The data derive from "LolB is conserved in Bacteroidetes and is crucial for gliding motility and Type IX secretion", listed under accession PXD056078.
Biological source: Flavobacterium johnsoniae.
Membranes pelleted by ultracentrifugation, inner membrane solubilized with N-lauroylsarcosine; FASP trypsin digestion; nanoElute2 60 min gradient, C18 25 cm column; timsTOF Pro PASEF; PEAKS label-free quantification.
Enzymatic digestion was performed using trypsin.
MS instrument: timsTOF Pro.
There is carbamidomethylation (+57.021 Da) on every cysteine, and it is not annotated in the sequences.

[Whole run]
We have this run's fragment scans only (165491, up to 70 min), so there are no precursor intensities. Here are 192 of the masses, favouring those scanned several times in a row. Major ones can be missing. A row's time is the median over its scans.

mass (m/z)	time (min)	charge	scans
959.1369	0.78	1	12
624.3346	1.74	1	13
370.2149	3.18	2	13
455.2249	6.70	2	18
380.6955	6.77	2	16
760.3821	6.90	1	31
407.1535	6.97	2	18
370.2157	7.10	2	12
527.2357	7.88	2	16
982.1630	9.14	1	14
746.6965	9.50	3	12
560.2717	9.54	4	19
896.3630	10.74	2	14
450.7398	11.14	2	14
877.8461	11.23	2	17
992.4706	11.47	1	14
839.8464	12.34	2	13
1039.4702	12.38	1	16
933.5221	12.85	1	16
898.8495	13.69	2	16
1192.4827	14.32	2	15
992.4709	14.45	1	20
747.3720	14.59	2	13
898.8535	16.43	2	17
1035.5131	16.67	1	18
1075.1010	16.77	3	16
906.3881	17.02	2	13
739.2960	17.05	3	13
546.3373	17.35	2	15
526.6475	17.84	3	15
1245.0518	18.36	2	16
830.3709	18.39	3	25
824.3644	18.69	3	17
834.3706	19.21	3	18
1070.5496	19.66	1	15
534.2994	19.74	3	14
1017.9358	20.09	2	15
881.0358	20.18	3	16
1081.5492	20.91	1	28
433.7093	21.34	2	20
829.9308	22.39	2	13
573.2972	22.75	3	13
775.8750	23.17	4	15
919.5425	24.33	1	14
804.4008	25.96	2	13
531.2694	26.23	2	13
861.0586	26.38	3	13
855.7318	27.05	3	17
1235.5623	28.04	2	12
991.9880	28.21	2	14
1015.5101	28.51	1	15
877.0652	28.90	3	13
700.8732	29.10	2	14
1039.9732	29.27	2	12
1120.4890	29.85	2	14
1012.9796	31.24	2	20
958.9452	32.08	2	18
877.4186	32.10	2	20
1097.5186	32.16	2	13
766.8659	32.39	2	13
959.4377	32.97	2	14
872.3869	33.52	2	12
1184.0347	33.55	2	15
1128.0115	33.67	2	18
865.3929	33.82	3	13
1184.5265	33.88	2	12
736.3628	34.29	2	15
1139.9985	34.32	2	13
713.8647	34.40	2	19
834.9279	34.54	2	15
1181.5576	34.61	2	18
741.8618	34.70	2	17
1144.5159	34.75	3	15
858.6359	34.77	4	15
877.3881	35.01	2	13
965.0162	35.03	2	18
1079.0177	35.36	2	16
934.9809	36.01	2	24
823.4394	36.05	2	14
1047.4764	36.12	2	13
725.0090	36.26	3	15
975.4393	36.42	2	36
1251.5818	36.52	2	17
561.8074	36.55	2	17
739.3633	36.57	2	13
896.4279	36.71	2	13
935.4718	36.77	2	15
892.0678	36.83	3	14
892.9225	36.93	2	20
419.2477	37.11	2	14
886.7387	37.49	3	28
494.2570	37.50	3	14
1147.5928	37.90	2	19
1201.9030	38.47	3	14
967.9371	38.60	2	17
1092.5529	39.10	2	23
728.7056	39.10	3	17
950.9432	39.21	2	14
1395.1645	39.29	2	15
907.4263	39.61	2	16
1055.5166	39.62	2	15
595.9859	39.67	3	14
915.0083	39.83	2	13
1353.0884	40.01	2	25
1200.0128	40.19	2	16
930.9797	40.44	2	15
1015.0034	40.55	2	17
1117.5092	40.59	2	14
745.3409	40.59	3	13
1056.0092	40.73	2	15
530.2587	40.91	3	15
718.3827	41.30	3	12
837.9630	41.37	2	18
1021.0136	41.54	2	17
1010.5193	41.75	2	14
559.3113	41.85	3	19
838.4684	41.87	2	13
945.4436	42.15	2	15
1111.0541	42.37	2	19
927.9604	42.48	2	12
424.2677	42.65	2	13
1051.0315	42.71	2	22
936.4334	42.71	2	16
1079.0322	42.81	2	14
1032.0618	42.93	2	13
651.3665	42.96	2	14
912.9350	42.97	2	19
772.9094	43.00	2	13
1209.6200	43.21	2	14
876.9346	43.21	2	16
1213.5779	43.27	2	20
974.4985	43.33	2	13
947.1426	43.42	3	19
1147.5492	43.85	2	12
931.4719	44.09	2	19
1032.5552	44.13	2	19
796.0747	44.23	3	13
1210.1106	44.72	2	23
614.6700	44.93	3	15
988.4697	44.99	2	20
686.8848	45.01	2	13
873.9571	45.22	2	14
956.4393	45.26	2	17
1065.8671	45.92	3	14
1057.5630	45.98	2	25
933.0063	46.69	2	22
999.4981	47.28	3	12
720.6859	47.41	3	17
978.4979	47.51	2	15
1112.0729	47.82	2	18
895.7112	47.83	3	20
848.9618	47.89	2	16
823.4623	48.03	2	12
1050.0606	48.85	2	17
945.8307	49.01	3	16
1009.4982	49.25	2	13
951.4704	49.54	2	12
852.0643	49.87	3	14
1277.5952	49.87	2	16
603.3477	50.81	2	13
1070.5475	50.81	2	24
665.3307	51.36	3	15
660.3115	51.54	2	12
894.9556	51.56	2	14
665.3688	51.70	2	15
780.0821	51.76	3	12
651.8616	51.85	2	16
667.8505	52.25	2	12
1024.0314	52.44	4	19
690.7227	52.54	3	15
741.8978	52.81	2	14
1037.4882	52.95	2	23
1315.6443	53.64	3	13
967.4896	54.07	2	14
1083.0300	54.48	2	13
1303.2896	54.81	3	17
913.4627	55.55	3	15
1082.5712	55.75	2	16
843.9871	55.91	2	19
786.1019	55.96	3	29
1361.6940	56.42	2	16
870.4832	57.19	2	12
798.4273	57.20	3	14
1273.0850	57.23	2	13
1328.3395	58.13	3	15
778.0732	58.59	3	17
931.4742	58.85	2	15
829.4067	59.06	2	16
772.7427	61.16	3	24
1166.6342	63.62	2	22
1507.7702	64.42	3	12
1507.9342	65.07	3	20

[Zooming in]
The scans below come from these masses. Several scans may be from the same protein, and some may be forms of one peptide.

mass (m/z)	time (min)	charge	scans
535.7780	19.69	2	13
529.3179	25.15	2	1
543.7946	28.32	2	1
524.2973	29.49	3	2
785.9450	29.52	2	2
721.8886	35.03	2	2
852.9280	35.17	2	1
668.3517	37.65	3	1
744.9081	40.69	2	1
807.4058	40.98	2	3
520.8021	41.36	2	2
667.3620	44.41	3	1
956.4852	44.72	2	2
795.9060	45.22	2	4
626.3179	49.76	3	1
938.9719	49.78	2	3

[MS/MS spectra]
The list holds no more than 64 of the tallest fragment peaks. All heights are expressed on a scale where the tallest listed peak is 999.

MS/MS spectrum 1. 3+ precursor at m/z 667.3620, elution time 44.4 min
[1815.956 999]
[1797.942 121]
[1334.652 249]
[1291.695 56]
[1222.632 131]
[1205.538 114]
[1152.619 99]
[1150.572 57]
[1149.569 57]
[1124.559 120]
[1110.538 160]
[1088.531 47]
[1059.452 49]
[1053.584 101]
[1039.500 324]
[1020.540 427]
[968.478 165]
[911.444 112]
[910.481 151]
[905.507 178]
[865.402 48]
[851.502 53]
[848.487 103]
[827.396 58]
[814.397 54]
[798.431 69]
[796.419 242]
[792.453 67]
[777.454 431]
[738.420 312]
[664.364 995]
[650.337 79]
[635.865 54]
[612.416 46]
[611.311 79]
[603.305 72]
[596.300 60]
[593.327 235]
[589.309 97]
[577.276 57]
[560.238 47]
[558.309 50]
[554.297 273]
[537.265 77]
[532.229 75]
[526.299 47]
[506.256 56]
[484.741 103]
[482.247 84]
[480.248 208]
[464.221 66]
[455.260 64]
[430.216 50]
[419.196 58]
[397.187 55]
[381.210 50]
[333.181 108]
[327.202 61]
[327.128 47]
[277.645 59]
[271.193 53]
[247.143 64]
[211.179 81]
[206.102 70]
Labelled peaks:
  333.181 y3
  480.248 y4
  593.327 y5
  664.364 y6
  777.454 y7
  848.487 y8
  905.507 y9
  1020.540 y10
  1149.569 y11
  1815.956 y17
  738.420 b7
  851.502 b8
  1797.942 y17-H2O
  603.305 b12-H2O++
  554.297 internal-PKEQA
  1150.572 y11 M+1
Candidate peptides:
#1 AIPKEQALEDGAIALFGEK (very strong)

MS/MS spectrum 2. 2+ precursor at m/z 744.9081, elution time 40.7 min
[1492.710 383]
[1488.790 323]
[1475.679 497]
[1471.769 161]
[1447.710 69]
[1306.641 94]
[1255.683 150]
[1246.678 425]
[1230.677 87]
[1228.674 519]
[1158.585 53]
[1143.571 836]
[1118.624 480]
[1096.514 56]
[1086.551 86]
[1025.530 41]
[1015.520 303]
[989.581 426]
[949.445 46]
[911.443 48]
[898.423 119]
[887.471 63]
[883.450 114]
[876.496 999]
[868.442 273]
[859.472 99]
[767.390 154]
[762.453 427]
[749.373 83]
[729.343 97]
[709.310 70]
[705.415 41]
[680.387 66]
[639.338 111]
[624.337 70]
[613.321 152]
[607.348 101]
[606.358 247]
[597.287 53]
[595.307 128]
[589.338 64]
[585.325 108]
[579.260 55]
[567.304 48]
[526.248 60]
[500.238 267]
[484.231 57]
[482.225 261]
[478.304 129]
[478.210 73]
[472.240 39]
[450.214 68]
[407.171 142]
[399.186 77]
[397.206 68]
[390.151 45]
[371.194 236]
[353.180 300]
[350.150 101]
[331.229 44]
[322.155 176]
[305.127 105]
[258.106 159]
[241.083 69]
Labelled peaks:
  478.304 y4
  606.358 y5
  762.453 y7
  876.496 y8
  989.581 y9
  1118.624 y10
  1246.678 y11
  680.387 y12++
  371.194 b3
  500.238 b4
  613.321 b5
  883.450 b8
  1158.585 b10
  589.338 y5-NH3
  859.472 y8-NH3
  1228.674 y11-H2O
  353.180 b3-H2O
  482.225 b4-H2O
  595.307 b5-H2O
  472.240 a4
  585.325 a5
Candidate peptides:
#1 ELQEINGVQFLAK (very strong)

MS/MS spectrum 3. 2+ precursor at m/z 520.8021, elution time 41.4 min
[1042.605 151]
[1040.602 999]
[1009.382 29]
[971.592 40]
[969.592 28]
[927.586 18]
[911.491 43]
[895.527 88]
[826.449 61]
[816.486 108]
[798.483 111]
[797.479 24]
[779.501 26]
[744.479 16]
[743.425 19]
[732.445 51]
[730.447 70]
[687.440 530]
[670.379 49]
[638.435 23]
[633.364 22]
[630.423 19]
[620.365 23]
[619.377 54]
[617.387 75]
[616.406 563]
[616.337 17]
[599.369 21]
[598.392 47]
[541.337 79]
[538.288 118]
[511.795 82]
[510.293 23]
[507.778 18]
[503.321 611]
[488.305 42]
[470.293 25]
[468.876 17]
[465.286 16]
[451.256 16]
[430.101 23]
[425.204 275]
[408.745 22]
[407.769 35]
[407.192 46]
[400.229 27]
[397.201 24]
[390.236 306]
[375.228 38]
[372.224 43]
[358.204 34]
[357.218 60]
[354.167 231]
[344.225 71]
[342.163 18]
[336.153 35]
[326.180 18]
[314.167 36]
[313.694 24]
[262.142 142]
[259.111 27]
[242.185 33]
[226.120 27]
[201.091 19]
Labelled peaks:
  262.142 y2
  390.236 y3
  503.321 y4
  616.406 y5
  687.440 y6
  344.225 y6++
  816.486 y7
  408.745 y7++
  465.286 y8++
  354.167 b3
  425.204 b4
  538.288 b5
  372.224 y3-H2O
  598.392 y5-H2O
  400.229 y7-NH3++
  336.153 b3-H2O
  407.192 b4-H2O
  633.364 b6-H2O
  510.293 a5
  511.795 parent-H2O++
  1040.602 parent
  242.185 internal-LK
Candidate peptides:
#1 [Gln->pyro-Glu]-QLEALLKDK (very strong)

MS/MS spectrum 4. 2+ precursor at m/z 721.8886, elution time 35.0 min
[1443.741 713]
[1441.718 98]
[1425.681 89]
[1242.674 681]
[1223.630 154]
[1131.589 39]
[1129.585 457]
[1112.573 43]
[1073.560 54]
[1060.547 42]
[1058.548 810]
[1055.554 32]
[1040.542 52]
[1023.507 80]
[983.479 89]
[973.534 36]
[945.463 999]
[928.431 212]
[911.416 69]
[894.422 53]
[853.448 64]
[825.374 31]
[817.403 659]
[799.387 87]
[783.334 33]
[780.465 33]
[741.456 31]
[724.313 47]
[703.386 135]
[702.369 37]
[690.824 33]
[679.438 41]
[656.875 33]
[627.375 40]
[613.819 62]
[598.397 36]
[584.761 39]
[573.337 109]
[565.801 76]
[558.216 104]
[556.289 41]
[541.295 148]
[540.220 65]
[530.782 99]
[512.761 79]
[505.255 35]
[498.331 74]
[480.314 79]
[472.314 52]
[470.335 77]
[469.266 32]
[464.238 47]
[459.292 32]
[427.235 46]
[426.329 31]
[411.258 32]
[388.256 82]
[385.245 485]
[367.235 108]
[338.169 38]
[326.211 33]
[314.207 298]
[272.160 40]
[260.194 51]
Labelled peaks:
  260.194 y2
  388.256 y3
  459.292 y4
  573.337 y5
  702.369 y6
  817.403 y7
  945.463 y8
  1058.548 y9
  1129.585 y10
  1242.674 y11
  314.207 b3
  385.245 b4
  498.331 b5
  799.387 y7-H2O
  928.431 y8-NH3
  1040.542 y9-H2O
  1112.573 y10-NH3
  556.289 y10-H2O++
  367.235 b4-H2O
  480.314 b5-H2O
  470.335 a5
Candidate peptides:
#1 SILALQDENAQLK (strong)

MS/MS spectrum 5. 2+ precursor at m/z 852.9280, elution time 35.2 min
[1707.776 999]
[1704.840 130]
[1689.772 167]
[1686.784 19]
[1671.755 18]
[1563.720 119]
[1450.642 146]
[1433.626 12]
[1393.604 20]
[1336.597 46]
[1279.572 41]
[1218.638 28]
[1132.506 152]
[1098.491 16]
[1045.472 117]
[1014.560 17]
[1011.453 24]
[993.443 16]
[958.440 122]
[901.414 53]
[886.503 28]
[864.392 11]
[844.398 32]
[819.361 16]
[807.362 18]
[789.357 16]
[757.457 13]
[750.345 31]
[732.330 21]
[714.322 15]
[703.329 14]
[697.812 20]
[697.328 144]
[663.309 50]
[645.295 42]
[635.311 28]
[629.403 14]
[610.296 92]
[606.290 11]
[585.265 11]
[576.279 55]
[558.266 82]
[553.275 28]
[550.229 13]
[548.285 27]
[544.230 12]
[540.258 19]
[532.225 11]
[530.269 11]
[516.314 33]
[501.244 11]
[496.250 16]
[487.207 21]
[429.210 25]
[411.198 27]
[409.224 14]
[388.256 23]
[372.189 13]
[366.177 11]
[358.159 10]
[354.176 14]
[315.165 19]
Labelled peaks:
  388.256 y3
  516.314 y4
  629.403 y5
  757.457 y6
  886.503 y7
  1014.560 y8
  1218.638 y10
  358.159 b3
  487.207 b4
  544.230 b5
  819.361 b7
  844.398 parent-NH3++
  1704.840 parent
Candidate peptides:
#1 LDEEGFQEQLQLQK (strong)

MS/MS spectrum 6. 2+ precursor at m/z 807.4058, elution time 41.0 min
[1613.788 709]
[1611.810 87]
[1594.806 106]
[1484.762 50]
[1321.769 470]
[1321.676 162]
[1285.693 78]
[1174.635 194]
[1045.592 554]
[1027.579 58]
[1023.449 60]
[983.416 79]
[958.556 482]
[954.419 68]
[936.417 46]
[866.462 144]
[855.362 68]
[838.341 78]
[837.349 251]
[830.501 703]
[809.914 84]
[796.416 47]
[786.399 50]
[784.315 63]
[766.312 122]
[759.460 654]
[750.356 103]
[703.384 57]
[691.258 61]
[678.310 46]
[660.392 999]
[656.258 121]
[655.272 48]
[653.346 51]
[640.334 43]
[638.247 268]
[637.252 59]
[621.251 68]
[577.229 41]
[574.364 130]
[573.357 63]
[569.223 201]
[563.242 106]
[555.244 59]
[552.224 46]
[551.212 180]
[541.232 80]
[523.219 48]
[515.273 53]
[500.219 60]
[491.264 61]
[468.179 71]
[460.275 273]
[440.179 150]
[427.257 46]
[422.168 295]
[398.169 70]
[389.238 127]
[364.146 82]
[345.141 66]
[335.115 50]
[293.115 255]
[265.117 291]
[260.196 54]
Labelled peaks:
  260.196 y2
  389.238 y3
  460.275 y4
  573.357 y5
  660.392 y6
  759.460 y7
  830.501 y8
  958.556 y9
  1045.592 y10
  1174.635 y11
  1321.676 y12
  1484.762 y13
  293.115 b2
  440.179 b3
  569.223 b4
  656.258 b5
  784.315 b6
  855.362 b7
  954.419 b8
  1027.579 y10-H2O
  422.168 b3-H2O
  551.212 b4-H2O
  638.247 b5-H2O
  766.312 b6-H2O
  837.349 b7-H2O
  936.417 b8-H2O
  1023.449 b9-H2O
  265.117 a2
  541.232 a4
  345.141 internal-ESQ
  427.257 internal-LAEI
Candidate peptides:
#1 EYFESQAVSLAEIK (very strong)

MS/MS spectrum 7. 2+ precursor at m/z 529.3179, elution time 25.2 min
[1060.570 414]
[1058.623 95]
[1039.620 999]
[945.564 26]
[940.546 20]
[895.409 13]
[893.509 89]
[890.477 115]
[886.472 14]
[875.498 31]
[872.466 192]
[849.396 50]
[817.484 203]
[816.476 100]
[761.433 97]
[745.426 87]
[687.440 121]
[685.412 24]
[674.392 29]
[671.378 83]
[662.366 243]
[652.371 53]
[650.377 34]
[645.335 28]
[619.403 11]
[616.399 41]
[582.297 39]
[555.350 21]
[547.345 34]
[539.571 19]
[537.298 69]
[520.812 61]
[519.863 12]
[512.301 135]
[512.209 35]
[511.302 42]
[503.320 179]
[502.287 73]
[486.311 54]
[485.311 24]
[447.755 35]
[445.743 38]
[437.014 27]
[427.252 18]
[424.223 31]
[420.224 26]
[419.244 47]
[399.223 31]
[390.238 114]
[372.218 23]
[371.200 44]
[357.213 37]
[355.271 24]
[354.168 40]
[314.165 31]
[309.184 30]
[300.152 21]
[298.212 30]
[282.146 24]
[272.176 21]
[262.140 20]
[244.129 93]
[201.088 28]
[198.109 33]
Compared with scan 3, this peptide measures about 17.03 Da heavier. The peaks in common include scan 3's y2, y3, y4, y5, y6 and y7.
Labelled peaks:
  262.140 y2
  390.238 y3
  503.320 y4
  616.399 y5
  687.440 y6
  816.476 y7
  244.129 y2-H2O
  372.218 y3-H2O
  485.311 y4-H2O
  354.168 b3-NH3
  424.223 b4-H2O
  537.298 b5-H2O
  650.377 b6-H2O
  893.509 b8-H2O
  447.755 b8-NH3++
  520.812 parent-NH3++
  298.212 internal-ALL
  355.271 internal-LLK
  357.213 internal-LKD
  427.252 internal-LEAL
Candidate peptides:
#1 QLEALLKDK (very strong)

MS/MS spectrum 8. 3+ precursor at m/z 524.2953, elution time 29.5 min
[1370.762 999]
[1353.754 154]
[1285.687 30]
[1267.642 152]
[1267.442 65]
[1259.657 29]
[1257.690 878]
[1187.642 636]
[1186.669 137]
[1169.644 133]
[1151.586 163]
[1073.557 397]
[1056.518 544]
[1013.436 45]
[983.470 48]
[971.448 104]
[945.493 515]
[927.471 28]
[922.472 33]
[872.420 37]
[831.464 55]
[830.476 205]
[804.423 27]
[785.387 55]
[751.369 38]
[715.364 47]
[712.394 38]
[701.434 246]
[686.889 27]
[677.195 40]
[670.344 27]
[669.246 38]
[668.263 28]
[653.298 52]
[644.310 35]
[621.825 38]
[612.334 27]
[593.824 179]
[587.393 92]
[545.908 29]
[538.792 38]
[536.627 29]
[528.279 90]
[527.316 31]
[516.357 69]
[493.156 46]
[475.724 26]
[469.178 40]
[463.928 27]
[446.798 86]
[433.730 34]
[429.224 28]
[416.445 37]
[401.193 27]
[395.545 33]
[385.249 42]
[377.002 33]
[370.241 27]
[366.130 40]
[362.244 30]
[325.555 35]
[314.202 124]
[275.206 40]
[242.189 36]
Against scan 4, this peptide measures about 128.10 Da heavier. The peaks in common include that scan's b3 and b4. Shifted by that mass: scan 4's y3 to 516.357 (y4 here), y4 to 587.393 (y5 here), y5 to 701.434 (y6 here), y6 to 830.476 (y7 here), y7 to 945.493 (y8 here).
Labelled peaks:
  275.206 y2
  516.357 y4
  587.393 y5
  701.434 y6
  830.476 y7
  945.493 y8
  1073.557 y9
  593.824 y10++
  1257.690 y11
  1370.762 y12
  314.202 b3
  385.249 b4
  927.471 y8-H2O
  1056.518 y9-NH3
  528.279 y9-H2O++
  1353.754 y12-NH3
  242.189 internal-LK
Candidate peptides:
#1 SILALQDENAQLKK (very strong)

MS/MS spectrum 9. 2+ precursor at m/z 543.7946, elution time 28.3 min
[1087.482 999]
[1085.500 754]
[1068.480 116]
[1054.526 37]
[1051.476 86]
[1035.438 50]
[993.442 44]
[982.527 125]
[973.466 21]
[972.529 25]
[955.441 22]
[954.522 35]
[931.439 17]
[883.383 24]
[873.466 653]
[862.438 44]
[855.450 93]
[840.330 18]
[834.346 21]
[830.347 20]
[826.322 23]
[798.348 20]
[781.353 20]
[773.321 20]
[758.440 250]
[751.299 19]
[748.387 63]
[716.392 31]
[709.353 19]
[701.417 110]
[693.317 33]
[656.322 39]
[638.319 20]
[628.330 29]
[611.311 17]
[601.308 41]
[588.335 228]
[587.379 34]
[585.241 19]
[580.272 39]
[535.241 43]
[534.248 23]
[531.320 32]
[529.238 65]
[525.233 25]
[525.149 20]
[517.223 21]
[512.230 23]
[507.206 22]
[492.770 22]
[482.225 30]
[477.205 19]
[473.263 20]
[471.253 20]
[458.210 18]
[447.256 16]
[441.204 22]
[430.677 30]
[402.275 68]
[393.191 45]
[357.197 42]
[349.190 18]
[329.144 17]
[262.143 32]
Labelled peaks:
  402.275 y4
  531.320 y5
  588.335 y6
  701.417 y7
  758.440 y8
  873.466 y9
  972.529 y10
  329.144 b3
  855.450 y9-H2O
  954.522 y10-H2O
  482.225 b5-NH3
Candidate peptides:
#1 NVDGIGEALAK (very strong)

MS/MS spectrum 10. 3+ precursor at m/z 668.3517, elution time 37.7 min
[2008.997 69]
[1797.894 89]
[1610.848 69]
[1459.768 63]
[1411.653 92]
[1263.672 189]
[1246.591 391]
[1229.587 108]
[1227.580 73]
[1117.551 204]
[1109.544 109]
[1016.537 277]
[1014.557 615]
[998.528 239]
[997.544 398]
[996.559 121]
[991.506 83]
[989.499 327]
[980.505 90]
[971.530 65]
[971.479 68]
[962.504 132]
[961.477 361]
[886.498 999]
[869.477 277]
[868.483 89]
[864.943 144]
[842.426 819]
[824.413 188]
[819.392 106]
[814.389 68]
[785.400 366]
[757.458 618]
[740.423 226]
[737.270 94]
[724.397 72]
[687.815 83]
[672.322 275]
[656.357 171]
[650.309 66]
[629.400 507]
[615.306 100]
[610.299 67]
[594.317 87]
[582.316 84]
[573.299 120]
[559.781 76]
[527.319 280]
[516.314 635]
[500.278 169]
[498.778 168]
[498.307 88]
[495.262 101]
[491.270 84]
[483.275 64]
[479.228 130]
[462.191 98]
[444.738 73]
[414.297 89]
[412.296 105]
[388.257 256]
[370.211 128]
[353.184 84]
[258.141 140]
Against scan 5, the neutral mass is about 298.19 Da heavier. Recurring here: scan 5's y3, y4, y5, y6, y7 and y8. Moved by the same mass: scan 5's b3 to 656.357 (b6 here), b4 to 785.400 (b7 here), b5 to 842.426 (b8 here), b7 to 1117.551 (b10 here).
Labelled peaks:
  388.257 y3
  516.314 y4
  629.400 y5
  757.458 y6
  886.498 y7
  1014.557 y8
  412.296 b4
  527.319 b5
  656.357 b6
  785.400 b7
  842.426 b8
  989.499 b9
  1117.551 b10
  1246.591 b11
  864.943 b15++
  258.141 y2-NH3
  498.307 y4-H2O
  740.423 y6-NH3
  868.483 y7-H2O
  869.477 y7-NH3
  996.559 y8-H2O
  498.778 y8-H2O++
  824.413 b8-H2O
  971.479 b9-H2O
  370.211 internal-QLQ
Candidate peptides:
#1 GLKLDEEGFQEQLQLQK (very strong)

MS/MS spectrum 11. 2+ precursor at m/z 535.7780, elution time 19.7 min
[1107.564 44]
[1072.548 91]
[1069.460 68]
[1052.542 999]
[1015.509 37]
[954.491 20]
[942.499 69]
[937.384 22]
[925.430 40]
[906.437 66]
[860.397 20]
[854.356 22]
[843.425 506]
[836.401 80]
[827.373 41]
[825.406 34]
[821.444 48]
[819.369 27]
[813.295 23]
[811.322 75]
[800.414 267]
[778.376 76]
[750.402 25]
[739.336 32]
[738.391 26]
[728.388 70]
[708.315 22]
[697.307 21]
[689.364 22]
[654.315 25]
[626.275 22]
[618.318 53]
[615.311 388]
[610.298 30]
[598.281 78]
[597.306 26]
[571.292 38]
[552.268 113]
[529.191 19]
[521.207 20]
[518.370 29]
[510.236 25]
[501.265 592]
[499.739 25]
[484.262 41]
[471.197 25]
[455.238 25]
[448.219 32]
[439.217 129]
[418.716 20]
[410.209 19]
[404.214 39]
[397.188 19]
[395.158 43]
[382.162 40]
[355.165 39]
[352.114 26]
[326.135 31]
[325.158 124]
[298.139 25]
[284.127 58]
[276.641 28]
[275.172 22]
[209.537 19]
Labelled peaks:
  275.172 y3
  404.214 y4
  501.265 y5
  615.311 y6
  728.388 y7
  843.425 y8
  942.499 y9
  597.306 y6-H2O
  598.281 y6-NH3
  825.406 y8-H2O
  326.135 b3-NH3
  439.217 b4-NH3
  552.268 b5-H2O
  778.376 b7-H2O
  906.437 b9-H2O
  284.127 internal-PEG
  355.165 internal-PEGA
Candidate peptides:
#1 QVDLNPEGAK (very strong)

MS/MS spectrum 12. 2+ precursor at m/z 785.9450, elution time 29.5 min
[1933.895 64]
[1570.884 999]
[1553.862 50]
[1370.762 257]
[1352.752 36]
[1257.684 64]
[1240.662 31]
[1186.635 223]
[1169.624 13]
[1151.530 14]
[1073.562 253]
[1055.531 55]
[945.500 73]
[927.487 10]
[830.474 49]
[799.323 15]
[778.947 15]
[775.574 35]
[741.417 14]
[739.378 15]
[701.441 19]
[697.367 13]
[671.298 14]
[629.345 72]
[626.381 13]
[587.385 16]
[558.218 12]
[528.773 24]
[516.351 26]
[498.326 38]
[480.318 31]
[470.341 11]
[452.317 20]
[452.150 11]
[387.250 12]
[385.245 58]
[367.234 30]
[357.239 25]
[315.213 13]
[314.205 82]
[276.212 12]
Same neutral mass as scan 8, at another charge and at about the same time. The peaks in common include scan 8's y4, y5, y6, y7, y8, y9, y11 and y12.
Labelled peaks:
  516.351 y4
  587.385 y5
  701.441 y6
  830.474 y7
  945.500 y8
  1073.562 y9
  1186.635 y10
  1257.684 y11
  629.345 y11++
  1370.762 y12
  314.205 b3
  385.245 b4
  498.326 b5
  626.381 b6
  741.417 b7
  1055.531 b10
  927.487 y8-H2O
  528.773 y9-NH3++
  1169.624 y10-NH3
  1240.662 y11-NH3
  1352.752 y12-H2O
  367.234 b4-H2O
  480.318 b5-H2O
  1570.884 parent
Candidate peptides:
#1 SILALQDENAQLKK (very strong)

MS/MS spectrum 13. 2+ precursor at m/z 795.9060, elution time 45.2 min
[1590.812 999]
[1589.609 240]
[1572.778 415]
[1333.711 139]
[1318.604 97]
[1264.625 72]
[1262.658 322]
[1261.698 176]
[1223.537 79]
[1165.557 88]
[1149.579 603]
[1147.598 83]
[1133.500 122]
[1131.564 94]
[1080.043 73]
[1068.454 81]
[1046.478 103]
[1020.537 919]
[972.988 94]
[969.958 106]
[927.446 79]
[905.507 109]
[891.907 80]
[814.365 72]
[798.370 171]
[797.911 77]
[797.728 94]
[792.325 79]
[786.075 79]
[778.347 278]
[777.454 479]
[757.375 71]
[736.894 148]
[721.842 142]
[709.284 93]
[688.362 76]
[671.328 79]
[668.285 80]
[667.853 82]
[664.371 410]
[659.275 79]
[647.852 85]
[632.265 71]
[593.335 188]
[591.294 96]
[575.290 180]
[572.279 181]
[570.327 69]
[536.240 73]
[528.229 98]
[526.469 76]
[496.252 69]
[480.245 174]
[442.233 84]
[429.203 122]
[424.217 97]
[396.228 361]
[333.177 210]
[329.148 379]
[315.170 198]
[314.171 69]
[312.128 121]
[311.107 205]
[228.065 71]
Relative to scan 1, the neutral mass is about 409.27 Da lighter. The peaks in common include that scan's y3, y4, y5, y6, y7, y9, y10 and y11. Moved by the same mass: scan 1's b7 to 329.148 (b3 here), b8 to 442.233 (b4 here).
Labelled peaks:
  333.177 y3
  480.245 y4
  593.335 y5
  664.371 y6
  777.454 y7
  905.507 y9
  1020.537 y10
  1149.579 y11
  575.290 y11++
  1262.658 y12
  1333.711 y13
  329.148 b3
  442.233 b4
  814.365 b8
  927.446 b9
  315.170 y3-H2O
  1131.564 y11-H2O
  424.217 b4-H2O
  668.285 b6-H2O
  1590.812 parent
  314.171 internal-ALE
  429.203 internal-ALED
Candidate peptides:
#1 EQALEDGAIALFGEK (very strong)

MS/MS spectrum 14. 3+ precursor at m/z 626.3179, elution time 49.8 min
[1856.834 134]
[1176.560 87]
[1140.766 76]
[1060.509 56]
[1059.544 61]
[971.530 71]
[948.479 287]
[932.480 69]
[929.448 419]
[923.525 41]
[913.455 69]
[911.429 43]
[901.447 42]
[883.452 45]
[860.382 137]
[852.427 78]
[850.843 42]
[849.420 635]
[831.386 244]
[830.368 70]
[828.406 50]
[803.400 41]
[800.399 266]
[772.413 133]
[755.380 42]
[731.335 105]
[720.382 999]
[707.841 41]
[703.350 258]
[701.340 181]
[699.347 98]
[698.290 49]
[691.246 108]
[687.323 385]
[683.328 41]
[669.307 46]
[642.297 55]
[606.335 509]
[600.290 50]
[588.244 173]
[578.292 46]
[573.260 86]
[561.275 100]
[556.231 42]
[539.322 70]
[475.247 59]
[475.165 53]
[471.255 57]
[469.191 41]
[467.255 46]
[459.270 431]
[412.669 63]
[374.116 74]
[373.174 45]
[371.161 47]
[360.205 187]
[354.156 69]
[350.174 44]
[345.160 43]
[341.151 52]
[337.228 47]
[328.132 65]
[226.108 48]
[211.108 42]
Labelled peaks:
  360.205 y3
  459.270 y4
  606.335 y5
  720.382 y6
  849.420 y7
  948.479 y8
  687.323 b6
  800.399 b7
  929.448 b8
  703.350 y6-NH3
  1060.509 y9-NH3
  556.231 b5-H2O
  669.307 b6-H2O
  911.429 b8-H2O
  772.413 a7
  901.447 a8
  475.165 internal-TDEE
Candidate peptides:
#1 VTDEELLEVENFVNAR (very strong)

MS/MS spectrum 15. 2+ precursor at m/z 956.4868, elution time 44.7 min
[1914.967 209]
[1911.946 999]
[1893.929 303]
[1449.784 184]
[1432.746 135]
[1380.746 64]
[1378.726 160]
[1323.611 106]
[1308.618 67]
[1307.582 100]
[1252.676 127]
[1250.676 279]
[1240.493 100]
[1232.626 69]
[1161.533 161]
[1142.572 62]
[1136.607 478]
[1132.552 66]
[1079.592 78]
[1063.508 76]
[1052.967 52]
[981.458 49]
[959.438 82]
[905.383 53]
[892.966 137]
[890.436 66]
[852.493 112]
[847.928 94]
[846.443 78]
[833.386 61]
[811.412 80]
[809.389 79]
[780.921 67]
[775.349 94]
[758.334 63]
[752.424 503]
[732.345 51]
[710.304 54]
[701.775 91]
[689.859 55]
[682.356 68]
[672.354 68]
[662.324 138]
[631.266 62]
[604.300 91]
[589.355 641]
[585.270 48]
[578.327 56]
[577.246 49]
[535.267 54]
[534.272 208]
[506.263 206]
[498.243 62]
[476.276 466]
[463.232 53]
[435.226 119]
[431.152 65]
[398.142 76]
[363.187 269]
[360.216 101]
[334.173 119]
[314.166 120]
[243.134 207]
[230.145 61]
Labelled peaks:
  363.187 y3
  476.276 y4
  589.355 y5
  752.424 y6
  1079.592 y9
  1136.607 y10
  1250.676 y11
  1378.726 y12
  689.859 y12++
  1449.784 y13
  846.443 y15++
  334.173 b3
  662.324 b6
  833.386 b8
  1323.611 b12
  1432.746 y13-NH3
  758.334 b7-H2O
  243.134 internal-LE
Candidate peptides:
#1 GYLEAQNGDIVYIIDTK (very strong)

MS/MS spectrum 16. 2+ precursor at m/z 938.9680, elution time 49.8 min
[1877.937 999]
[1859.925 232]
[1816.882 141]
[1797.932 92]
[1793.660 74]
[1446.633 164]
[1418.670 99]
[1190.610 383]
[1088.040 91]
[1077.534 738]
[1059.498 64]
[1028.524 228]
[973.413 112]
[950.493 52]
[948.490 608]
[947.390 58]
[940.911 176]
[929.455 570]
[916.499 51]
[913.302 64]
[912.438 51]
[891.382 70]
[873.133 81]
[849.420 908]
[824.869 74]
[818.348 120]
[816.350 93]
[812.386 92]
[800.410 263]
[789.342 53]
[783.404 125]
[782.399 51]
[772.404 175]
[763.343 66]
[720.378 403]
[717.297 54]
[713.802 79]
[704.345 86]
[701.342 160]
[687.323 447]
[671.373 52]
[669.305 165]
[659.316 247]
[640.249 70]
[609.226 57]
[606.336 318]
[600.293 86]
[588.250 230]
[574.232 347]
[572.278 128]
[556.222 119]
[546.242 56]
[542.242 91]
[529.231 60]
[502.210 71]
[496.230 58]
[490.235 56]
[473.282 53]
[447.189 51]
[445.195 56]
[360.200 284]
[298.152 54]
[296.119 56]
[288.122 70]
The same neutral mass as scan 14, at another charge and at about the same time. The peaks in common include that scan's b6, b7, b8, y3, y5, y6, y7 and y8.
Labelled peaks:
  360.200 y3
  606.336 y5
  720.378 y6
  849.420 y7
  948.490 y8
  1077.534 y9
  1190.610 y10
  445.195 b4
  574.232 b5
  687.323 b6
  800.410 b7
  929.455 b8
  1028.524 b9
  1418.670 b12
  772.404 y13-H2O++
  556.222 b5-H2O
  669.305 b6-H2O
  782.399 b7-H2O
  546.242 a5
Candidate peptides:
#1 VTDEELLEVENFVNAR (very strong)

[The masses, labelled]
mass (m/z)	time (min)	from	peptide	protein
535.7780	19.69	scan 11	QVDLNPEGAK	alaS
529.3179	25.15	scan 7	QLEALLKDK	alaS
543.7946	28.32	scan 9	NVDGIGEALAK	alaS
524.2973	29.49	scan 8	SILALQDENAQLKK	alaS
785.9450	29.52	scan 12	SILALQDENAQLKK	alaS
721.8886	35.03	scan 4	SILALQDENAQLK	alaS
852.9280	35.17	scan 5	LDEEGFQEQLQLQK	alaS
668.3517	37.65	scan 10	GLKLDEEGFQEQLQLQK	alaS
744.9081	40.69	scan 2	ELQEINGVQFLAK	alaS
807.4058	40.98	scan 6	EYFESQAVSLAEIK	alaS
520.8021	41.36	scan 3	[Gln->pyro-Glu]-QLEALLKDK	alaS
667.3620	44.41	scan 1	AIPKEQALEDGAIALFGEK	alaS
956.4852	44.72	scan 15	GYLEAQNGDIVYIIDTK	alaS
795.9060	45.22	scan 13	EQALEDGAIALFGEK	alaS
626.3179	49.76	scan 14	VTDEELLEVENFVNAR	alaS
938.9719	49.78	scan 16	VTDEELLEVENFVNAR	alaS

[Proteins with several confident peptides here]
- Scans 1, 2, 3, 4, 5, 6, 7, 8, 9, 10, 11, 12, 13, 14, 15 and 16: 13 peptides of Alanine--tRNA ligase (alaS, A5FIP9). These scans cover residues 429-445, 518-534, 611-626, 638-656, 712-725, 737-759, 770-792 and 863-873 of its 879 residues.